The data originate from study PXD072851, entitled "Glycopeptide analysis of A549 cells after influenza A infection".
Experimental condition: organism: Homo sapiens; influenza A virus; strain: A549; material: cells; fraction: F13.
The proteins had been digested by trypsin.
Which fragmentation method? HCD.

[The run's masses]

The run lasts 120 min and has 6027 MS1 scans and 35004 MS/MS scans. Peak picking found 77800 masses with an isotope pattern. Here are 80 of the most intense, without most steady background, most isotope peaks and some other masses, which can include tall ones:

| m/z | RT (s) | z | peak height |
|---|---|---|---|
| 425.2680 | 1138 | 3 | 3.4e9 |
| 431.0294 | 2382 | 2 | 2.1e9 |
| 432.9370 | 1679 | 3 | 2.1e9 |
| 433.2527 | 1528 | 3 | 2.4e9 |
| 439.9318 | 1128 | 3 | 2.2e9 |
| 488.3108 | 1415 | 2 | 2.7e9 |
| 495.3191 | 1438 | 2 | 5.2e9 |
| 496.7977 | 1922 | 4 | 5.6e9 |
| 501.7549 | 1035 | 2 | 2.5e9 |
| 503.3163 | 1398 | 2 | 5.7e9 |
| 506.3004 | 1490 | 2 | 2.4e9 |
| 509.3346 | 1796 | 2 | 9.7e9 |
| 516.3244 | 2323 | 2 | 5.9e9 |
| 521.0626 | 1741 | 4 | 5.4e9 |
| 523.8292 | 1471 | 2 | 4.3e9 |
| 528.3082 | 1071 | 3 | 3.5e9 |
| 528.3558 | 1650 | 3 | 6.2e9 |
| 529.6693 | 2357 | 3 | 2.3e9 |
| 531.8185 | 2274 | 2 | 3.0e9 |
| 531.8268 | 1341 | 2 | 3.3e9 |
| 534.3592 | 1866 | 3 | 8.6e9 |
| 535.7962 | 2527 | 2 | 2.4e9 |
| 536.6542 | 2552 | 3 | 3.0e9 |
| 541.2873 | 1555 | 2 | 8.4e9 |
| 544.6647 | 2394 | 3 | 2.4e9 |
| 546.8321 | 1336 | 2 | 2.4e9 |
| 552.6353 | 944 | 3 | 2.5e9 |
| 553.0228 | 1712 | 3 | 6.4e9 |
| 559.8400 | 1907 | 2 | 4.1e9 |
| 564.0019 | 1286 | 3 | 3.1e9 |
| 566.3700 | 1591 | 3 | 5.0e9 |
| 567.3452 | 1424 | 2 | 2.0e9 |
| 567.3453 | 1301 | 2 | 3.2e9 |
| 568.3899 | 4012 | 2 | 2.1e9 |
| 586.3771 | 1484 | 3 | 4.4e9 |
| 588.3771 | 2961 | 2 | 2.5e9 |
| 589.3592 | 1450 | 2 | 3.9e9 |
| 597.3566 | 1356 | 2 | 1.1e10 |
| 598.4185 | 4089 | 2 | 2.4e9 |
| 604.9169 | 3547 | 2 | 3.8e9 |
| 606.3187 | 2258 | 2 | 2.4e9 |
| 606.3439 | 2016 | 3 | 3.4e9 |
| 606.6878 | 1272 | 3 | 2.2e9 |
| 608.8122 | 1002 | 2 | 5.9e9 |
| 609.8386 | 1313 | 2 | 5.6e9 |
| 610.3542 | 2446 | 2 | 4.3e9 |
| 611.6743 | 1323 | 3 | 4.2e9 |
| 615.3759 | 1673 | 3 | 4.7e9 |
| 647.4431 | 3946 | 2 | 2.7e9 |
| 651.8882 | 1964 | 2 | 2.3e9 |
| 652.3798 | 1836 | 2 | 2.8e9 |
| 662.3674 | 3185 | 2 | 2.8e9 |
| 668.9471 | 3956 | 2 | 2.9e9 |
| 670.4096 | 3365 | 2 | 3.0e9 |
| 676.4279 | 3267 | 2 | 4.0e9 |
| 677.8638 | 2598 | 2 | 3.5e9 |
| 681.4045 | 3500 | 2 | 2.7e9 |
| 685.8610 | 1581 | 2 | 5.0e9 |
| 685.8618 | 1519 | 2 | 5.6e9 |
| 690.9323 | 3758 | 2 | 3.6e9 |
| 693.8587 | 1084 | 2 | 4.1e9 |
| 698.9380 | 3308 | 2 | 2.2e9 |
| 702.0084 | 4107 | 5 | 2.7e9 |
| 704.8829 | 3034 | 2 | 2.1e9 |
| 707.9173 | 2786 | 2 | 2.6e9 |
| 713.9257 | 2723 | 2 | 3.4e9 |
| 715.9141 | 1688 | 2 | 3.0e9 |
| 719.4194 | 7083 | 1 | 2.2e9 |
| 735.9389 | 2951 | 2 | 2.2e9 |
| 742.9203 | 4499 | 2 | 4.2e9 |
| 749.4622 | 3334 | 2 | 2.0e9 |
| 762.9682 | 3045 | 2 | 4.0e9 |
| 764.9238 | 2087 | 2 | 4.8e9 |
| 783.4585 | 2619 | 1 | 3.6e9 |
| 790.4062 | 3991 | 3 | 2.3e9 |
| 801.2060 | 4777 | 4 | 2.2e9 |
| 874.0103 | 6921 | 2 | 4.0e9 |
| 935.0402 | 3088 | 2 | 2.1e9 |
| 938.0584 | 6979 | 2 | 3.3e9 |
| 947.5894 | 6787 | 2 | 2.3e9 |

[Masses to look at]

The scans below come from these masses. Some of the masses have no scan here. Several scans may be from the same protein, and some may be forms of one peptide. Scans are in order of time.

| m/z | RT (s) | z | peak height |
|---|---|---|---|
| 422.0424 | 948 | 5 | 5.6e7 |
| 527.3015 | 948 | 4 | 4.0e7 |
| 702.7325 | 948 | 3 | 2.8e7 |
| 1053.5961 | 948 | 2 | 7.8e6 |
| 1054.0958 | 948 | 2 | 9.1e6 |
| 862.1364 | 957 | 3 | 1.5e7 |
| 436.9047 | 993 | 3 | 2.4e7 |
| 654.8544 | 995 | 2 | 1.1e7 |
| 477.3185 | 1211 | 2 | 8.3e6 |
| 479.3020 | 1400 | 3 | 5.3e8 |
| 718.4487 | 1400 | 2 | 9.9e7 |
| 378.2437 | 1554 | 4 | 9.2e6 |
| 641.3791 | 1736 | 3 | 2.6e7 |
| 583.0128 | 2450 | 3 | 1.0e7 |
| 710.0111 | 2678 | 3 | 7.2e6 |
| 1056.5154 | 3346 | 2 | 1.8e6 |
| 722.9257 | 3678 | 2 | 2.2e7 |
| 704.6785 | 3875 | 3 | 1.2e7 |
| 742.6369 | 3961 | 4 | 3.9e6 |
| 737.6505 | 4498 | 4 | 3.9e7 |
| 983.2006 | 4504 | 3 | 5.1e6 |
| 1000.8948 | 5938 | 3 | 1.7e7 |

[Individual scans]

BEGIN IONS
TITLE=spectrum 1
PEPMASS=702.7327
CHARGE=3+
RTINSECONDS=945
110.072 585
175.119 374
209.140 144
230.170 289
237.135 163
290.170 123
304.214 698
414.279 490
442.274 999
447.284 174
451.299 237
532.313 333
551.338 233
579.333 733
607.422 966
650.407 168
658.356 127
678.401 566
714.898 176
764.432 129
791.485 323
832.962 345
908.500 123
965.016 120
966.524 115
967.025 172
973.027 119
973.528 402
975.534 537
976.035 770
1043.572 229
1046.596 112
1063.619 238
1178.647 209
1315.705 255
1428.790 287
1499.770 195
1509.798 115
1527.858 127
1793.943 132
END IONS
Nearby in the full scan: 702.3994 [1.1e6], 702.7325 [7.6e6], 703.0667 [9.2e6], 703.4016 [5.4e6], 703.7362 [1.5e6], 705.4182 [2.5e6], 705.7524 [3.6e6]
Shortlist:
* (+304.21)-HHVLHDQNVDK(+304.21)R (0.99)
Marked peaks:
175.119  y1
607.422  y2
304.214  y2 2+
1063.619  y6
532.313  y6 2+
1178.647  y7
1315.705  y8
658.356  y8 2+
1428.790  y9
714.898  y9 2+
1527.858  y10
764.432  y10 2+
832.962  y11 2+
442.274  b1
579.333  b2
290.170  b2 2+
678.401  b3
791.485  b4
1043.572  b6
1499.770  b10
1046.596  y6-NH3
414.279  a1
551.338  a2
650.407  a3
209.140  HV-CO internal
237.135  HV internal
110.072  imm(H)

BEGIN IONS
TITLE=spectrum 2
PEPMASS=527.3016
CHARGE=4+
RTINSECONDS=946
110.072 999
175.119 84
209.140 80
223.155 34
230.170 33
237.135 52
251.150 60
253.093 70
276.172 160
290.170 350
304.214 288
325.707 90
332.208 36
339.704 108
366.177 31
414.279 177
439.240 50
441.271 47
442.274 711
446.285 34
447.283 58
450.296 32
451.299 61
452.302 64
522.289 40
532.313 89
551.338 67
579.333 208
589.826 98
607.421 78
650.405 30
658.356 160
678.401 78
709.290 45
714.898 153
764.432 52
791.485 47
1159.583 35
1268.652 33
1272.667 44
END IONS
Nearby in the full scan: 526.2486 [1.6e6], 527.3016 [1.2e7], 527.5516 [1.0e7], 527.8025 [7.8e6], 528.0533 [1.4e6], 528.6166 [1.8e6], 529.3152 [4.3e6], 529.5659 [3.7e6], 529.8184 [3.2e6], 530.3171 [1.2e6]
Same neutral mass as scan 1, at another charge and at about the same time. Shared peaks include that scan's b4, y1, y2, y2 2+, y6 2+, y8 2+, y9 2+ and y10 2+.
Shortlist:
* (+304.21)-HHVLHDQNVDK(+304.21)R (0.99)
Marked peaks:
175.119  y1
607.421  y2
304.214  y2 2+
532.313  y6 2+
589.826  y7 2+
658.356  y8 2+
439.240  y8 3+
714.898  y9 2+
764.432  y10 2+
442.274  b1
579.333  b2
290.170  b2 2+
678.401  b3
339.704  b3 2+
791.485  b4
522.289  b6 2+
1268.652  b8-NH3
414.279  a1
551.338  a2
650.405  a3
209.140  HV-CO internal
223.155  LH-CO internal
237.135  HV internal
251.150  LH internal
253.093  HD internal
366.177  LHD internal
110.072  imm(H)

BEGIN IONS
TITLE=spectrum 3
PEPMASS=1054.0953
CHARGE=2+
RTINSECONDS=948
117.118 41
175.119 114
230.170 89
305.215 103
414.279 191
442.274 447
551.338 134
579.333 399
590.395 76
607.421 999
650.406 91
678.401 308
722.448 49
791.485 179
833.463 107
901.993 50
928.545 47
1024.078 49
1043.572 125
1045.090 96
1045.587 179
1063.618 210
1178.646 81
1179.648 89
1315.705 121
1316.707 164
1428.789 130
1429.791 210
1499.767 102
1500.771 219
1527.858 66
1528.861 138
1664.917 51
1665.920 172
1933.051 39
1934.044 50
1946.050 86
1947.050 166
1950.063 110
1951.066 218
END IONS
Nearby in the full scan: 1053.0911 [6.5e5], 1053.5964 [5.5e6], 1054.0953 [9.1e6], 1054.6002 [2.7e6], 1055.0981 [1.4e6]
Shortlist:
* (+304.21)-HHVLHDQNVDK(+304.21)R with an M+1 precursor (0.99)
Marked peaks:
175.119  y1
607.421  y2
722.448  y3
1063.618  y6
1178.646  y7
1315.705  y8
1428.789  y9
1527.858  y10
1664.917  y11
442.274  b1
579.333  b2
678.401  b3
791.485  b4
928.545  b5
1043.572  b6
1499.767  b10
590.395  y2-NH3
414.279  a1
551.338  a2
650.406  a3
1045.090  precursor-NH3 2+
305.215  tag ion
1045.587  precursor-NH3 2+ 13C
1179.648  y7 13C
1316.707  y8 13C
1429.791  y9 13C
1500.771  b10 13C
1528.861  y10 13C
1665.920  y11 13C

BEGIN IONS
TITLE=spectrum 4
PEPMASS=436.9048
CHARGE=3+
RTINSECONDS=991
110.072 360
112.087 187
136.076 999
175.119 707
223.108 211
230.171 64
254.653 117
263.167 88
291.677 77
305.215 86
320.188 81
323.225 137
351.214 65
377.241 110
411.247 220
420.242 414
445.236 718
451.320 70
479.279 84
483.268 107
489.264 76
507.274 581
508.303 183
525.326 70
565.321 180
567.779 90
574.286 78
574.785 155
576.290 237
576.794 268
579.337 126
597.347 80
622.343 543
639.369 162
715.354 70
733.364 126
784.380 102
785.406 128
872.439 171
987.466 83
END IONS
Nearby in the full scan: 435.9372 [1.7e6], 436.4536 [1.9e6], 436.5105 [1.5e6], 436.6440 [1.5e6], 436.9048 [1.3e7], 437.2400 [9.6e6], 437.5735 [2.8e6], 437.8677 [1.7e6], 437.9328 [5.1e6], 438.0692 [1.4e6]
Shortlist:
* (+304.21)-DSYGGPPRR (0.99)
Marked peaks:
175.119  y1
525.326  y4
263.167  y4 2+
291.677  y5 2+
639.369  y6
320.188  y6 2+
445.236  y8 2+
420.242  b1
507.274  b2
784.380  b5
411.247  y3-NH3
508.303  y4-NH3
254.653  y4-NH3 2+
565.321  y5-NH3
622.343  y6-NH3
785.406  y7-NH3
872.439  y8-NH3
489.264  b2-H2O
479.279  a2
351.214  PPR internal
112.087  imm(R-NH3)
136.076  imm(Y)
305.215  tag ion

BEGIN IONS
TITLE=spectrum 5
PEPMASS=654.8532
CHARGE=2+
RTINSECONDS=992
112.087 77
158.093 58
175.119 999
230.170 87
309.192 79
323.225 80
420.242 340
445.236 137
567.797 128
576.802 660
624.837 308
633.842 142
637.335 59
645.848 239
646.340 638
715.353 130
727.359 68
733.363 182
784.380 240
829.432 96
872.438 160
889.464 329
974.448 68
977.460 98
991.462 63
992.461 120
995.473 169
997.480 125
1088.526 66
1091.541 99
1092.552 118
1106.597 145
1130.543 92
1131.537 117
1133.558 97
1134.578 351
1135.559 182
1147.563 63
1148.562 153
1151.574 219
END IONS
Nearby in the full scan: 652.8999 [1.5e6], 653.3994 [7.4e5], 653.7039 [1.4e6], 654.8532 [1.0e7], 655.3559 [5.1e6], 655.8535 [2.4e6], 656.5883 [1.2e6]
Same neutral mass as scan 4, in a different charge state and at about the same time. Recurring here: scan 4's b1, b5, y1 and y8 2+.
Shortlist:
* (+304.21)-DSYGGPPRR (0.80)
* (+304.21)-DGYSGPPRR (0.15)
Marked peaks under the best match:
175.119  y1
889.464  y8
445.236  y8 2+
420.242  b1
727.359  b4
784.380  b5
1134.578  b8
567.797  b8 2+
158.093  y1-NH3
872.438  y8-NH3
1106.597  a8
645.848  precursor-H2O 2+
646.340  precursor-NH3 2+
112.087  imm(R-NH3)

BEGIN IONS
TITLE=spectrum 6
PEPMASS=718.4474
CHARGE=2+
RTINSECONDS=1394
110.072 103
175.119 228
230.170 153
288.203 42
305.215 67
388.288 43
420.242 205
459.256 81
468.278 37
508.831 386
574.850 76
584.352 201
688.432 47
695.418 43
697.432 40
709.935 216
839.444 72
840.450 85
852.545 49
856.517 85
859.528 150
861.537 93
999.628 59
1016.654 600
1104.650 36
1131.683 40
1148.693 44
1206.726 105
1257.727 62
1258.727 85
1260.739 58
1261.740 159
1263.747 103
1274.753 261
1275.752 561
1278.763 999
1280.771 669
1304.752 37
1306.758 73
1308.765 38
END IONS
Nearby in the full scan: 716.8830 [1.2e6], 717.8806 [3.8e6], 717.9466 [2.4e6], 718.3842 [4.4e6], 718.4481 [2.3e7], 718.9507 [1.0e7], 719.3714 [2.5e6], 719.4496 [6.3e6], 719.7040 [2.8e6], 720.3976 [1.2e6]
Shortlist:
* (+304.21)-DK(+304.21)PAQIR (0.95)
Marked peaks:
175.119  y1
288.203  y2
584.352  y5
1016.654  y6
508.831  y6 2+
420.242  b1
852.545  b2
1148.693  b5
574.850  b5 2+
999.628  y6-NH3
709.935  precursor-NH3 2+
305.215  tag ion

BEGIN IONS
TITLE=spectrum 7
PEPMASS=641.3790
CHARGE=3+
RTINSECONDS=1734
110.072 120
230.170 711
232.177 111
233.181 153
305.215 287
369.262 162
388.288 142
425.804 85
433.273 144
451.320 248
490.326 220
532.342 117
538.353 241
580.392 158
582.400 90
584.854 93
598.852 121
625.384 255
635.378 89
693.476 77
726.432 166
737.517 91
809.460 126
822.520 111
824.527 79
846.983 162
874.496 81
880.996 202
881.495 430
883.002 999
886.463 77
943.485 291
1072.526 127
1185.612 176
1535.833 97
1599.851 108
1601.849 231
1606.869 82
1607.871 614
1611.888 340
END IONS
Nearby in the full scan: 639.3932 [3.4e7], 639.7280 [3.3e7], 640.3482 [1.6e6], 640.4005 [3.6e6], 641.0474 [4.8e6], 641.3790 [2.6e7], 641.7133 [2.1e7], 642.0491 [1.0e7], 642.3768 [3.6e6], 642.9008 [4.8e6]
Shortlist:
* (+304.21)-K(+304.21)LEGC(+57.02)TSSK(+304.21) (0.99)
Marked peaks:
451.320  y1
538.353  y2
625.384  y3
726.432  y4
886.463  y5
943.485  y6
1072.526  y7
1185.612  y8
737.517  b1
369.262  b1 2+
425.804  b2 2+
490.326  b3 2+
598.852  b5 2+
635.378  precursor-H2O 3+
305.215  tag ion

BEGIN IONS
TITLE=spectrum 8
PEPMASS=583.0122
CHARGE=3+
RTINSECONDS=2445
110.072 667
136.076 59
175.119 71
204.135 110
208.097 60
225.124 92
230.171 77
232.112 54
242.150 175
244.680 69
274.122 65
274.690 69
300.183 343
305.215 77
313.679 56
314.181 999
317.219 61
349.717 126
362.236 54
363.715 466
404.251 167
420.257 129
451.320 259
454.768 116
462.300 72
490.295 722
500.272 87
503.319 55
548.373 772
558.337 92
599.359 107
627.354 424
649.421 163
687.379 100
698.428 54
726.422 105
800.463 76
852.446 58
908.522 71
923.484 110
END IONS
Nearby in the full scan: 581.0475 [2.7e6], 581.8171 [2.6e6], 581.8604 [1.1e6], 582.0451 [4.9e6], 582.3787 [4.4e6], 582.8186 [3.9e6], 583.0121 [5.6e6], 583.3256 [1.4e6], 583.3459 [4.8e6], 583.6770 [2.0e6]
Shortlist:
* (+304.21)-GQHVIC(+57.02)VTPK(+304.21) (0.99)
Marked peaks:
451.320  y1
548.373  y2
274.690  y2 2+
649.421  y3
908.522  y5
454.768  y5 2+
362.236  b1
490.295  b2
627.354  b3
314.181  b3 2+
726.422  b4
363.715  b4 2+
420.257  b5 2+
500.272  b6 2+
462.300  a2
599.359  a3
698.428  a4
274.122  IC(+57.02) internal
110.072  imm(H)
305.215  tag ion

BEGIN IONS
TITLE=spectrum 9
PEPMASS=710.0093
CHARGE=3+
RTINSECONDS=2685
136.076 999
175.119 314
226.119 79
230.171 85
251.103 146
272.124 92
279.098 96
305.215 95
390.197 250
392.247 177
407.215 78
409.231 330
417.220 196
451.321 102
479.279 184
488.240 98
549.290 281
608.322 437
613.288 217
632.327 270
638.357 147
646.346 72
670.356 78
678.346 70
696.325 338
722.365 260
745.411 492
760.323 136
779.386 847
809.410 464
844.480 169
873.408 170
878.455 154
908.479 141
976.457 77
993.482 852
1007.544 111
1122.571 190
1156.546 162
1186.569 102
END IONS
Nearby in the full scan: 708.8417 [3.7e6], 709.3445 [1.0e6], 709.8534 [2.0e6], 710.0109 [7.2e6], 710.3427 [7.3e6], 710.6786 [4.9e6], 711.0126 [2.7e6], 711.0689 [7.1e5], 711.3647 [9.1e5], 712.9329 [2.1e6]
Shortlist:
* (+304.21)-SSENGVDYVIM(+15.99)GM(+15.99)PHR (0.99)
Marked peaks:
175.119  y1
409.231  y3
613.288  y5
760.323  y6
873.408  y7
392.247  b1
479.279  b2
608.322  b3
722.365  b4
779.386  b5
878.455  b6
993.482  b7
1156.546  b8
549.290  y5-CH4SO
696.325  y6-CH4SO
809.410  y7-CH4SO
908.479  y8-CH4SO
1186.569  y10-CH4SO
976.457  b7-NH3
251.103  DY-CO internal
272.124  GVD internal
279.098  DY internal
417.220  VIM(+15.99)G internal
136.076  imm(Y)
305.215  tag ion

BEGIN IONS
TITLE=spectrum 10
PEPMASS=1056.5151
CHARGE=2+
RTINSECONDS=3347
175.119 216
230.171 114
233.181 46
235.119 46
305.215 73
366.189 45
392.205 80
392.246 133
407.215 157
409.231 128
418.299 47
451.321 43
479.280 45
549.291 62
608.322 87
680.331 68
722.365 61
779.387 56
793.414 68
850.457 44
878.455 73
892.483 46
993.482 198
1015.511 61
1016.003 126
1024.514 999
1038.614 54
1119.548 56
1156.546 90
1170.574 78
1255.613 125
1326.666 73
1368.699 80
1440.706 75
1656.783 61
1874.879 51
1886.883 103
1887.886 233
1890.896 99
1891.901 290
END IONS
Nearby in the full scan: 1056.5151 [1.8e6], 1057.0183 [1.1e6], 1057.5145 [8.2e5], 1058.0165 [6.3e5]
Compared with scan 9, the neutral mass is about 15.99 Da lighter. The peaks in common include that scan's b3, b4, b5, b6, b7, b8, y1 and y3.
Shortlist:
* (+304.21)-SSENGVDYVIM(+15.99)GMPHR (0.60)
* (+304.21)-SSENGVDYVIMGM(+15.99)PHR (0.35)
Marked peaks under the best match:
175.119  y1
409.231  y3
1119.548  y9
392.246  b1
479.280  b2
608.322  b3
722.365  b4
779.387  b5
878.455  b6
993.482  b7
1156.546  b8
1255.613  b9
1368.699  b10
392.205  y3-NH3
680.331  y6-CH4SO
793.414  y7-CH4SO
892.483  y8-CH4SO
1170.574  y10-CH4SO
1326.666  y12-CH4SO
1440.706  y13-CH4SO
1656.783  y15-CH4SO
850.457  a6
1024.514  precursor-CH4SO 2+
305.215  tag ion

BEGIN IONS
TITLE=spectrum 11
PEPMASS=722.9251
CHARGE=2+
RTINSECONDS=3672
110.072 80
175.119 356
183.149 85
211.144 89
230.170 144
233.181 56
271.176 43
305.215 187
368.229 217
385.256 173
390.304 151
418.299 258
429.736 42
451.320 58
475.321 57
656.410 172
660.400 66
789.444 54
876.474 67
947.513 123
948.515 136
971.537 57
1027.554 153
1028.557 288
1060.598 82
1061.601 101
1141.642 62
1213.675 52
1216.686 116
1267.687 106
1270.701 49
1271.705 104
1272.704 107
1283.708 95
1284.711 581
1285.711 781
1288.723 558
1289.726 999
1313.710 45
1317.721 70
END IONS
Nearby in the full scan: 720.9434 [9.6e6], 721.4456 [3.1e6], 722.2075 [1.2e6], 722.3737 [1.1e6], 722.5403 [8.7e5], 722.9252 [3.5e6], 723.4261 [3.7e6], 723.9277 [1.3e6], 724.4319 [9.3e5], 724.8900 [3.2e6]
Shortlist:
* (+304.21)-IGGQESALPLR (0.99)
Marked peaks:
175.119  y1
385.256  y3
656.410  y6
1027.554  y10
418.299  b1
475.321  b2
660.400  b4
789.444  b5
876.474  b6
947.513  b7
1060.598  b8
271.176  y2-NH3
368.229  y3-NH3
390.304  a1
305.215  tag ion
948.515  b7 13C
1061.601  b8 13C

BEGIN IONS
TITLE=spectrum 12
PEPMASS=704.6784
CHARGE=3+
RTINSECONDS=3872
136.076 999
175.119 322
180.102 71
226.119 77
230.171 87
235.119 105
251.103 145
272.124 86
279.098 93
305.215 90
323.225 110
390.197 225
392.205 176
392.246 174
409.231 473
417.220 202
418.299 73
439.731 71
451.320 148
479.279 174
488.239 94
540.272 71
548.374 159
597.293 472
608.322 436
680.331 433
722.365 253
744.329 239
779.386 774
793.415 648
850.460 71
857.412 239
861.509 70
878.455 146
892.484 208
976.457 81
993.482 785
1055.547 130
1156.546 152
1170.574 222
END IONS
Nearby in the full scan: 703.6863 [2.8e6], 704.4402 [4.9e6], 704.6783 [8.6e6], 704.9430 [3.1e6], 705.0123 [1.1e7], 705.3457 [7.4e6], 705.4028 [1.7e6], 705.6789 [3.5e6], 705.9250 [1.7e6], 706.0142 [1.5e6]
Compared with scan 9, the neutral mass is about 15.99 Da lighter. Shared peaks include that scan's b3, b4, b5, b6, b7, b8, y1 and y3. Moved by the same mass: that scan's y5 to 597.293, y6 to 744.329, y7 to 857.412.
Shortlist:
* (+304.21)-SSENGVDYVIM(+15.99)GMPHR (0.99)
Marked peaks:
175.119  y1
409.231  y3
540.272  y4
597.293  y5
744.329  y6
857.412  y7
392.246  b1
479.279  b2
608.322  b3
722.365  b4
779.386  b5
878.455  b6
993.482  b7
1156.546  b8
392.205  y3-NH3
680.331  y6-CH4SO
793.415  y7-CH4SO
892.484  y8-CH4SO
1055.547  y9-CH4SO
1170.574  y10-CH4SO
976.457  b7-NH3
850.460  a6
235.119  PH internal
251.103  DY-CO internal
272.124  GVD internal
279.098  DY internal
417.220  VIM(+15.99)G internal
136.076  imm(Y)
305.215  tag ion

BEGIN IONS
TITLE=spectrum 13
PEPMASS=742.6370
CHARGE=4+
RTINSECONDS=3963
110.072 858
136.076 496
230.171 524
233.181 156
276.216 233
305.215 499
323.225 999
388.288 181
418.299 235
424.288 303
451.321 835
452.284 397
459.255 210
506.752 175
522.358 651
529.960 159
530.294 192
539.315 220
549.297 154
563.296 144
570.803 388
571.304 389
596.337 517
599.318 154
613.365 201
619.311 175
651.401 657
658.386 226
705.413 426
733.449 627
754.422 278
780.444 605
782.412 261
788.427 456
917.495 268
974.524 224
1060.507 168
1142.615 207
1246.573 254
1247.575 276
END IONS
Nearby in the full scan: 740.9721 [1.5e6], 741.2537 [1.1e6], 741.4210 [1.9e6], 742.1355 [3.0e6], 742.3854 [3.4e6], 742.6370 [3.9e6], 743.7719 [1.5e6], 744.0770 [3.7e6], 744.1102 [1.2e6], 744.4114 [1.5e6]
Shortlist: unidentified

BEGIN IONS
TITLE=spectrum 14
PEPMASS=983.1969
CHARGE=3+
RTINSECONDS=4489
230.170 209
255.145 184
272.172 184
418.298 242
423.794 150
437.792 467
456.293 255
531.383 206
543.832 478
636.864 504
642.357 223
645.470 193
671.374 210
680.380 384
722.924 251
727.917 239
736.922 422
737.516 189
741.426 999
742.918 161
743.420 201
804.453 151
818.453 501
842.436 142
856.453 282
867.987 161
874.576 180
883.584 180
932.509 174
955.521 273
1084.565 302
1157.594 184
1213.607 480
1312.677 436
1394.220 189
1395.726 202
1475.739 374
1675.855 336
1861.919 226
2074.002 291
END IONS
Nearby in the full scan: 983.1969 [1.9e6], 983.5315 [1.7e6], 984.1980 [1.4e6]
Shortlist:
* (+304.21)-K(+304.21)HPDADSLYVEEVDVGEIAPR (0.99)
Marked peaks:
272.172  y2
456.293  y4
642.357  y6
741.426  y7
856.453  y8
955.521  y9
1084.565  y10
1213.607  y11
1312.677  y12
1475.739  y13
1675.855  y15
1861.919  y17
2074.002  y19
737.516  b1
874.576  b2
437.792  b2 2+
543.832  b4 2+
636.864  b6 2+
680.380  b7 2+
736.922  b8 2+
818.453  b9 2+
867.987  b10 2+
932.509  b11 2+
255.145  y2-NH3
671.374  b7-H2O 2+
727.917  b8-H2O 2+

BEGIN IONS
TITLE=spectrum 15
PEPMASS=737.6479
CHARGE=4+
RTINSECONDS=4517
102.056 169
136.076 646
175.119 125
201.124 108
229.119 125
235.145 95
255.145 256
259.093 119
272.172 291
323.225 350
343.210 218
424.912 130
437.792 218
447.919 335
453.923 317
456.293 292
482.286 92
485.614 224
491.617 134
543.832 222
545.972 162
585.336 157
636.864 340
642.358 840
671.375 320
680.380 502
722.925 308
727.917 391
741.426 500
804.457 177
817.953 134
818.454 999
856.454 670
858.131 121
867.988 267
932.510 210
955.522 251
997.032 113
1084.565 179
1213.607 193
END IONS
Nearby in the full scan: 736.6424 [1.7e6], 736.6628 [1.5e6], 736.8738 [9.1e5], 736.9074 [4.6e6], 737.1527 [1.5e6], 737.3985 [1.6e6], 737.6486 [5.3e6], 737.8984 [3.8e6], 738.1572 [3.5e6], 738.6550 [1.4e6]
The same neutral mass as scan 14, in a different charge state and at about the same time. Recurring here: that scan's y2, y4, y6, y7, y8, y9, y10 and y11.
Shortlist:
* (+304.21)-K(+304.21)HPDADSLYVEEVDVGEIAPR (0.99)
Marked peaks:
175.119  y1
272.172  y2
343.210  y3
456.293  y4
585.336  y5
642.358  y6
741.426  y7
856.454  y8
955.522  y9
1084.565  y10
1213.607  y11
437.792  b2 2+
543.832  b4 2+
636.864  b6 2+
424.912  b6 3+
680.380  b7 2+
453.923  b7 3+
491.617  b8 3+
818.454  b9 2+
545.972  b9 3+
867.988  b10 2+
932.510  b11 2+
997.032  b12 2+
255.145  y2-NH3
671.375  b7-H2O 2+
727.917  b8-H2O 2+
201.124  SL internal
229.119  VE internal
259.093  EE internal
102.056  imm(E)
136.076  imm(Y)

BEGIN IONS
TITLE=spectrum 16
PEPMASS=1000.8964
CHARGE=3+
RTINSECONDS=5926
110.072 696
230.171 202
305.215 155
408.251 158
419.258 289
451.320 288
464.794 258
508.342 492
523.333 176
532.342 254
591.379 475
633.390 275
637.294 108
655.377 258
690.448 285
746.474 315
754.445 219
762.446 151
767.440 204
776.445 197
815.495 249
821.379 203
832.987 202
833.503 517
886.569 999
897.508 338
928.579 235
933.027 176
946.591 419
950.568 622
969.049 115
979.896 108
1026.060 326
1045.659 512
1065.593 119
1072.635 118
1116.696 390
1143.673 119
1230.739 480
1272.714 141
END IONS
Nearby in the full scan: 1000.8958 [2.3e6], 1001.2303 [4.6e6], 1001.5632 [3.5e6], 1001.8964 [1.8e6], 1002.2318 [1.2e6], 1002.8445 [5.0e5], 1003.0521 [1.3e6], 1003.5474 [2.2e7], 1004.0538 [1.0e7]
Shortlist:
* (+304.21)-NITLSLVANPSHLEAADPVVM(+15.99)GK(+304.21) (0.99)
Marked peaks:
451.320  y1
508.342  y2
655.377  y3
754.445  y4
950.568  y6
1065.593  y7
419.258  b1
532.342  b2
633.390  b3
746.474  b4
833.503  b5
946.591  b6
1045.659  b7
1116.696  b8
1230.739  b9
776.445  b12 2+
832.987  b13 2+
897.508  b14 2+
933.027  b15 2+
1026.060  b17 2+
591.379  y3-CH4SO
690.448  y4-CH4SO
886.569  y6-CH4SO
1072.635  y8-CH4SO
1143.673  y9-CH4SO
1272.714  y10-CH4SO
815.495  b5-H2O
928.579  b6-H2O
767.440  b12-H2O 2+
110.072  imm(H)
305.215  tag ion

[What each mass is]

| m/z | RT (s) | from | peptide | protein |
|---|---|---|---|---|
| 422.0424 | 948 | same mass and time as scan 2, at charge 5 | (+304.21)-HHVLHDQNVDK(+304.21)R | OGDH |
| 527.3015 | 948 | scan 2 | (+304.21)-HHVLHDQNVDK(+304.21)R | OGDH |
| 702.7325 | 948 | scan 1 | (+304.21)-HHVLHDQNVDK(+304.21)R | OGDH |
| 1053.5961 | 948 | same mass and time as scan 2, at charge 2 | (+304.21)-HHVLHDQNVDK(+304.21)R | OGDH |
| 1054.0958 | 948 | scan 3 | (+304.21)-HHVLHDQNVDK(+304.21)R with an M+1 precursor | OGDH |
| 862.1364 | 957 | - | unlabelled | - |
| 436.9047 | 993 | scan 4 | (+304.21)-DSYGGPPRR | RBMX (or a close relative) |
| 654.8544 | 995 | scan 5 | (+304.21)-DSYGGPPRR (uncertain) | RBMX (or a close relative), if the peptide is right |
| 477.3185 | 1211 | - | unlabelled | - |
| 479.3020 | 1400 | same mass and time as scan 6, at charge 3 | (+304.21)-DK(+304.21)PAQIR | CCT4 |
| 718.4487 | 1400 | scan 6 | (+304.21)-DK(+304.21)PAQIR | CCT4 |
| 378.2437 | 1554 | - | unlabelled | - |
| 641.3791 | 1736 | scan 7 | (+304.21)-K(+304.21)LEGC(+57.02)TSSK(+304.21) | SHTN1 |
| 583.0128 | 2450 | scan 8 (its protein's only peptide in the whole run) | (+304.21)-GQHVIC(+57.02)VTPK(+304.21) | KAT8 (rests on one peptide) |
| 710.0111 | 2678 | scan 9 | (+304.21)-SSENGVDYVIM(+15.99)GM(+15.99)PHR | OGDH |
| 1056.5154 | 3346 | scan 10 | (+304.21)-SSENGVDYVIM(+15.99)GMPHR (site uncertain) | OGDH |
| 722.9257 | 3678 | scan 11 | (+304.21)-IGGQESALPLR | OGDH |
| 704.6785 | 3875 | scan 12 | (+304.21)-SSENGVDYVIM(+15.99)GMPHR | OGDH |
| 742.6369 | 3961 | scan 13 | unlabelled | - |
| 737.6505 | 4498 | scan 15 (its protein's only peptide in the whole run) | (+304.21)-K(+304.21)HPDADSLYVEEVDVGEIAPR | AIMP1 (rests on one peptide) |
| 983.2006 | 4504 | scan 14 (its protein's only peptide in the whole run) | (+304.21)-K(+304.21)HPDADSLYVEEVDVGEIAPR | AIMP1 (rests on one peptide) |
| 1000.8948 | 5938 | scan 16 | (+304.21)-NITLSLVANPSHLEAADPVVM(+15.99)GK(+304.21) | OGDH |

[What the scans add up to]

- Scans 1, 2, 3, 9, 10, 11, 12 and 16: 4 peptides of 2-oxoglutarate dehydrogenase complex component E1 (OGDH, Q02218). These scans cover residues 194-204, 297-312, 365-387 and 687-698 of its 1023 residues.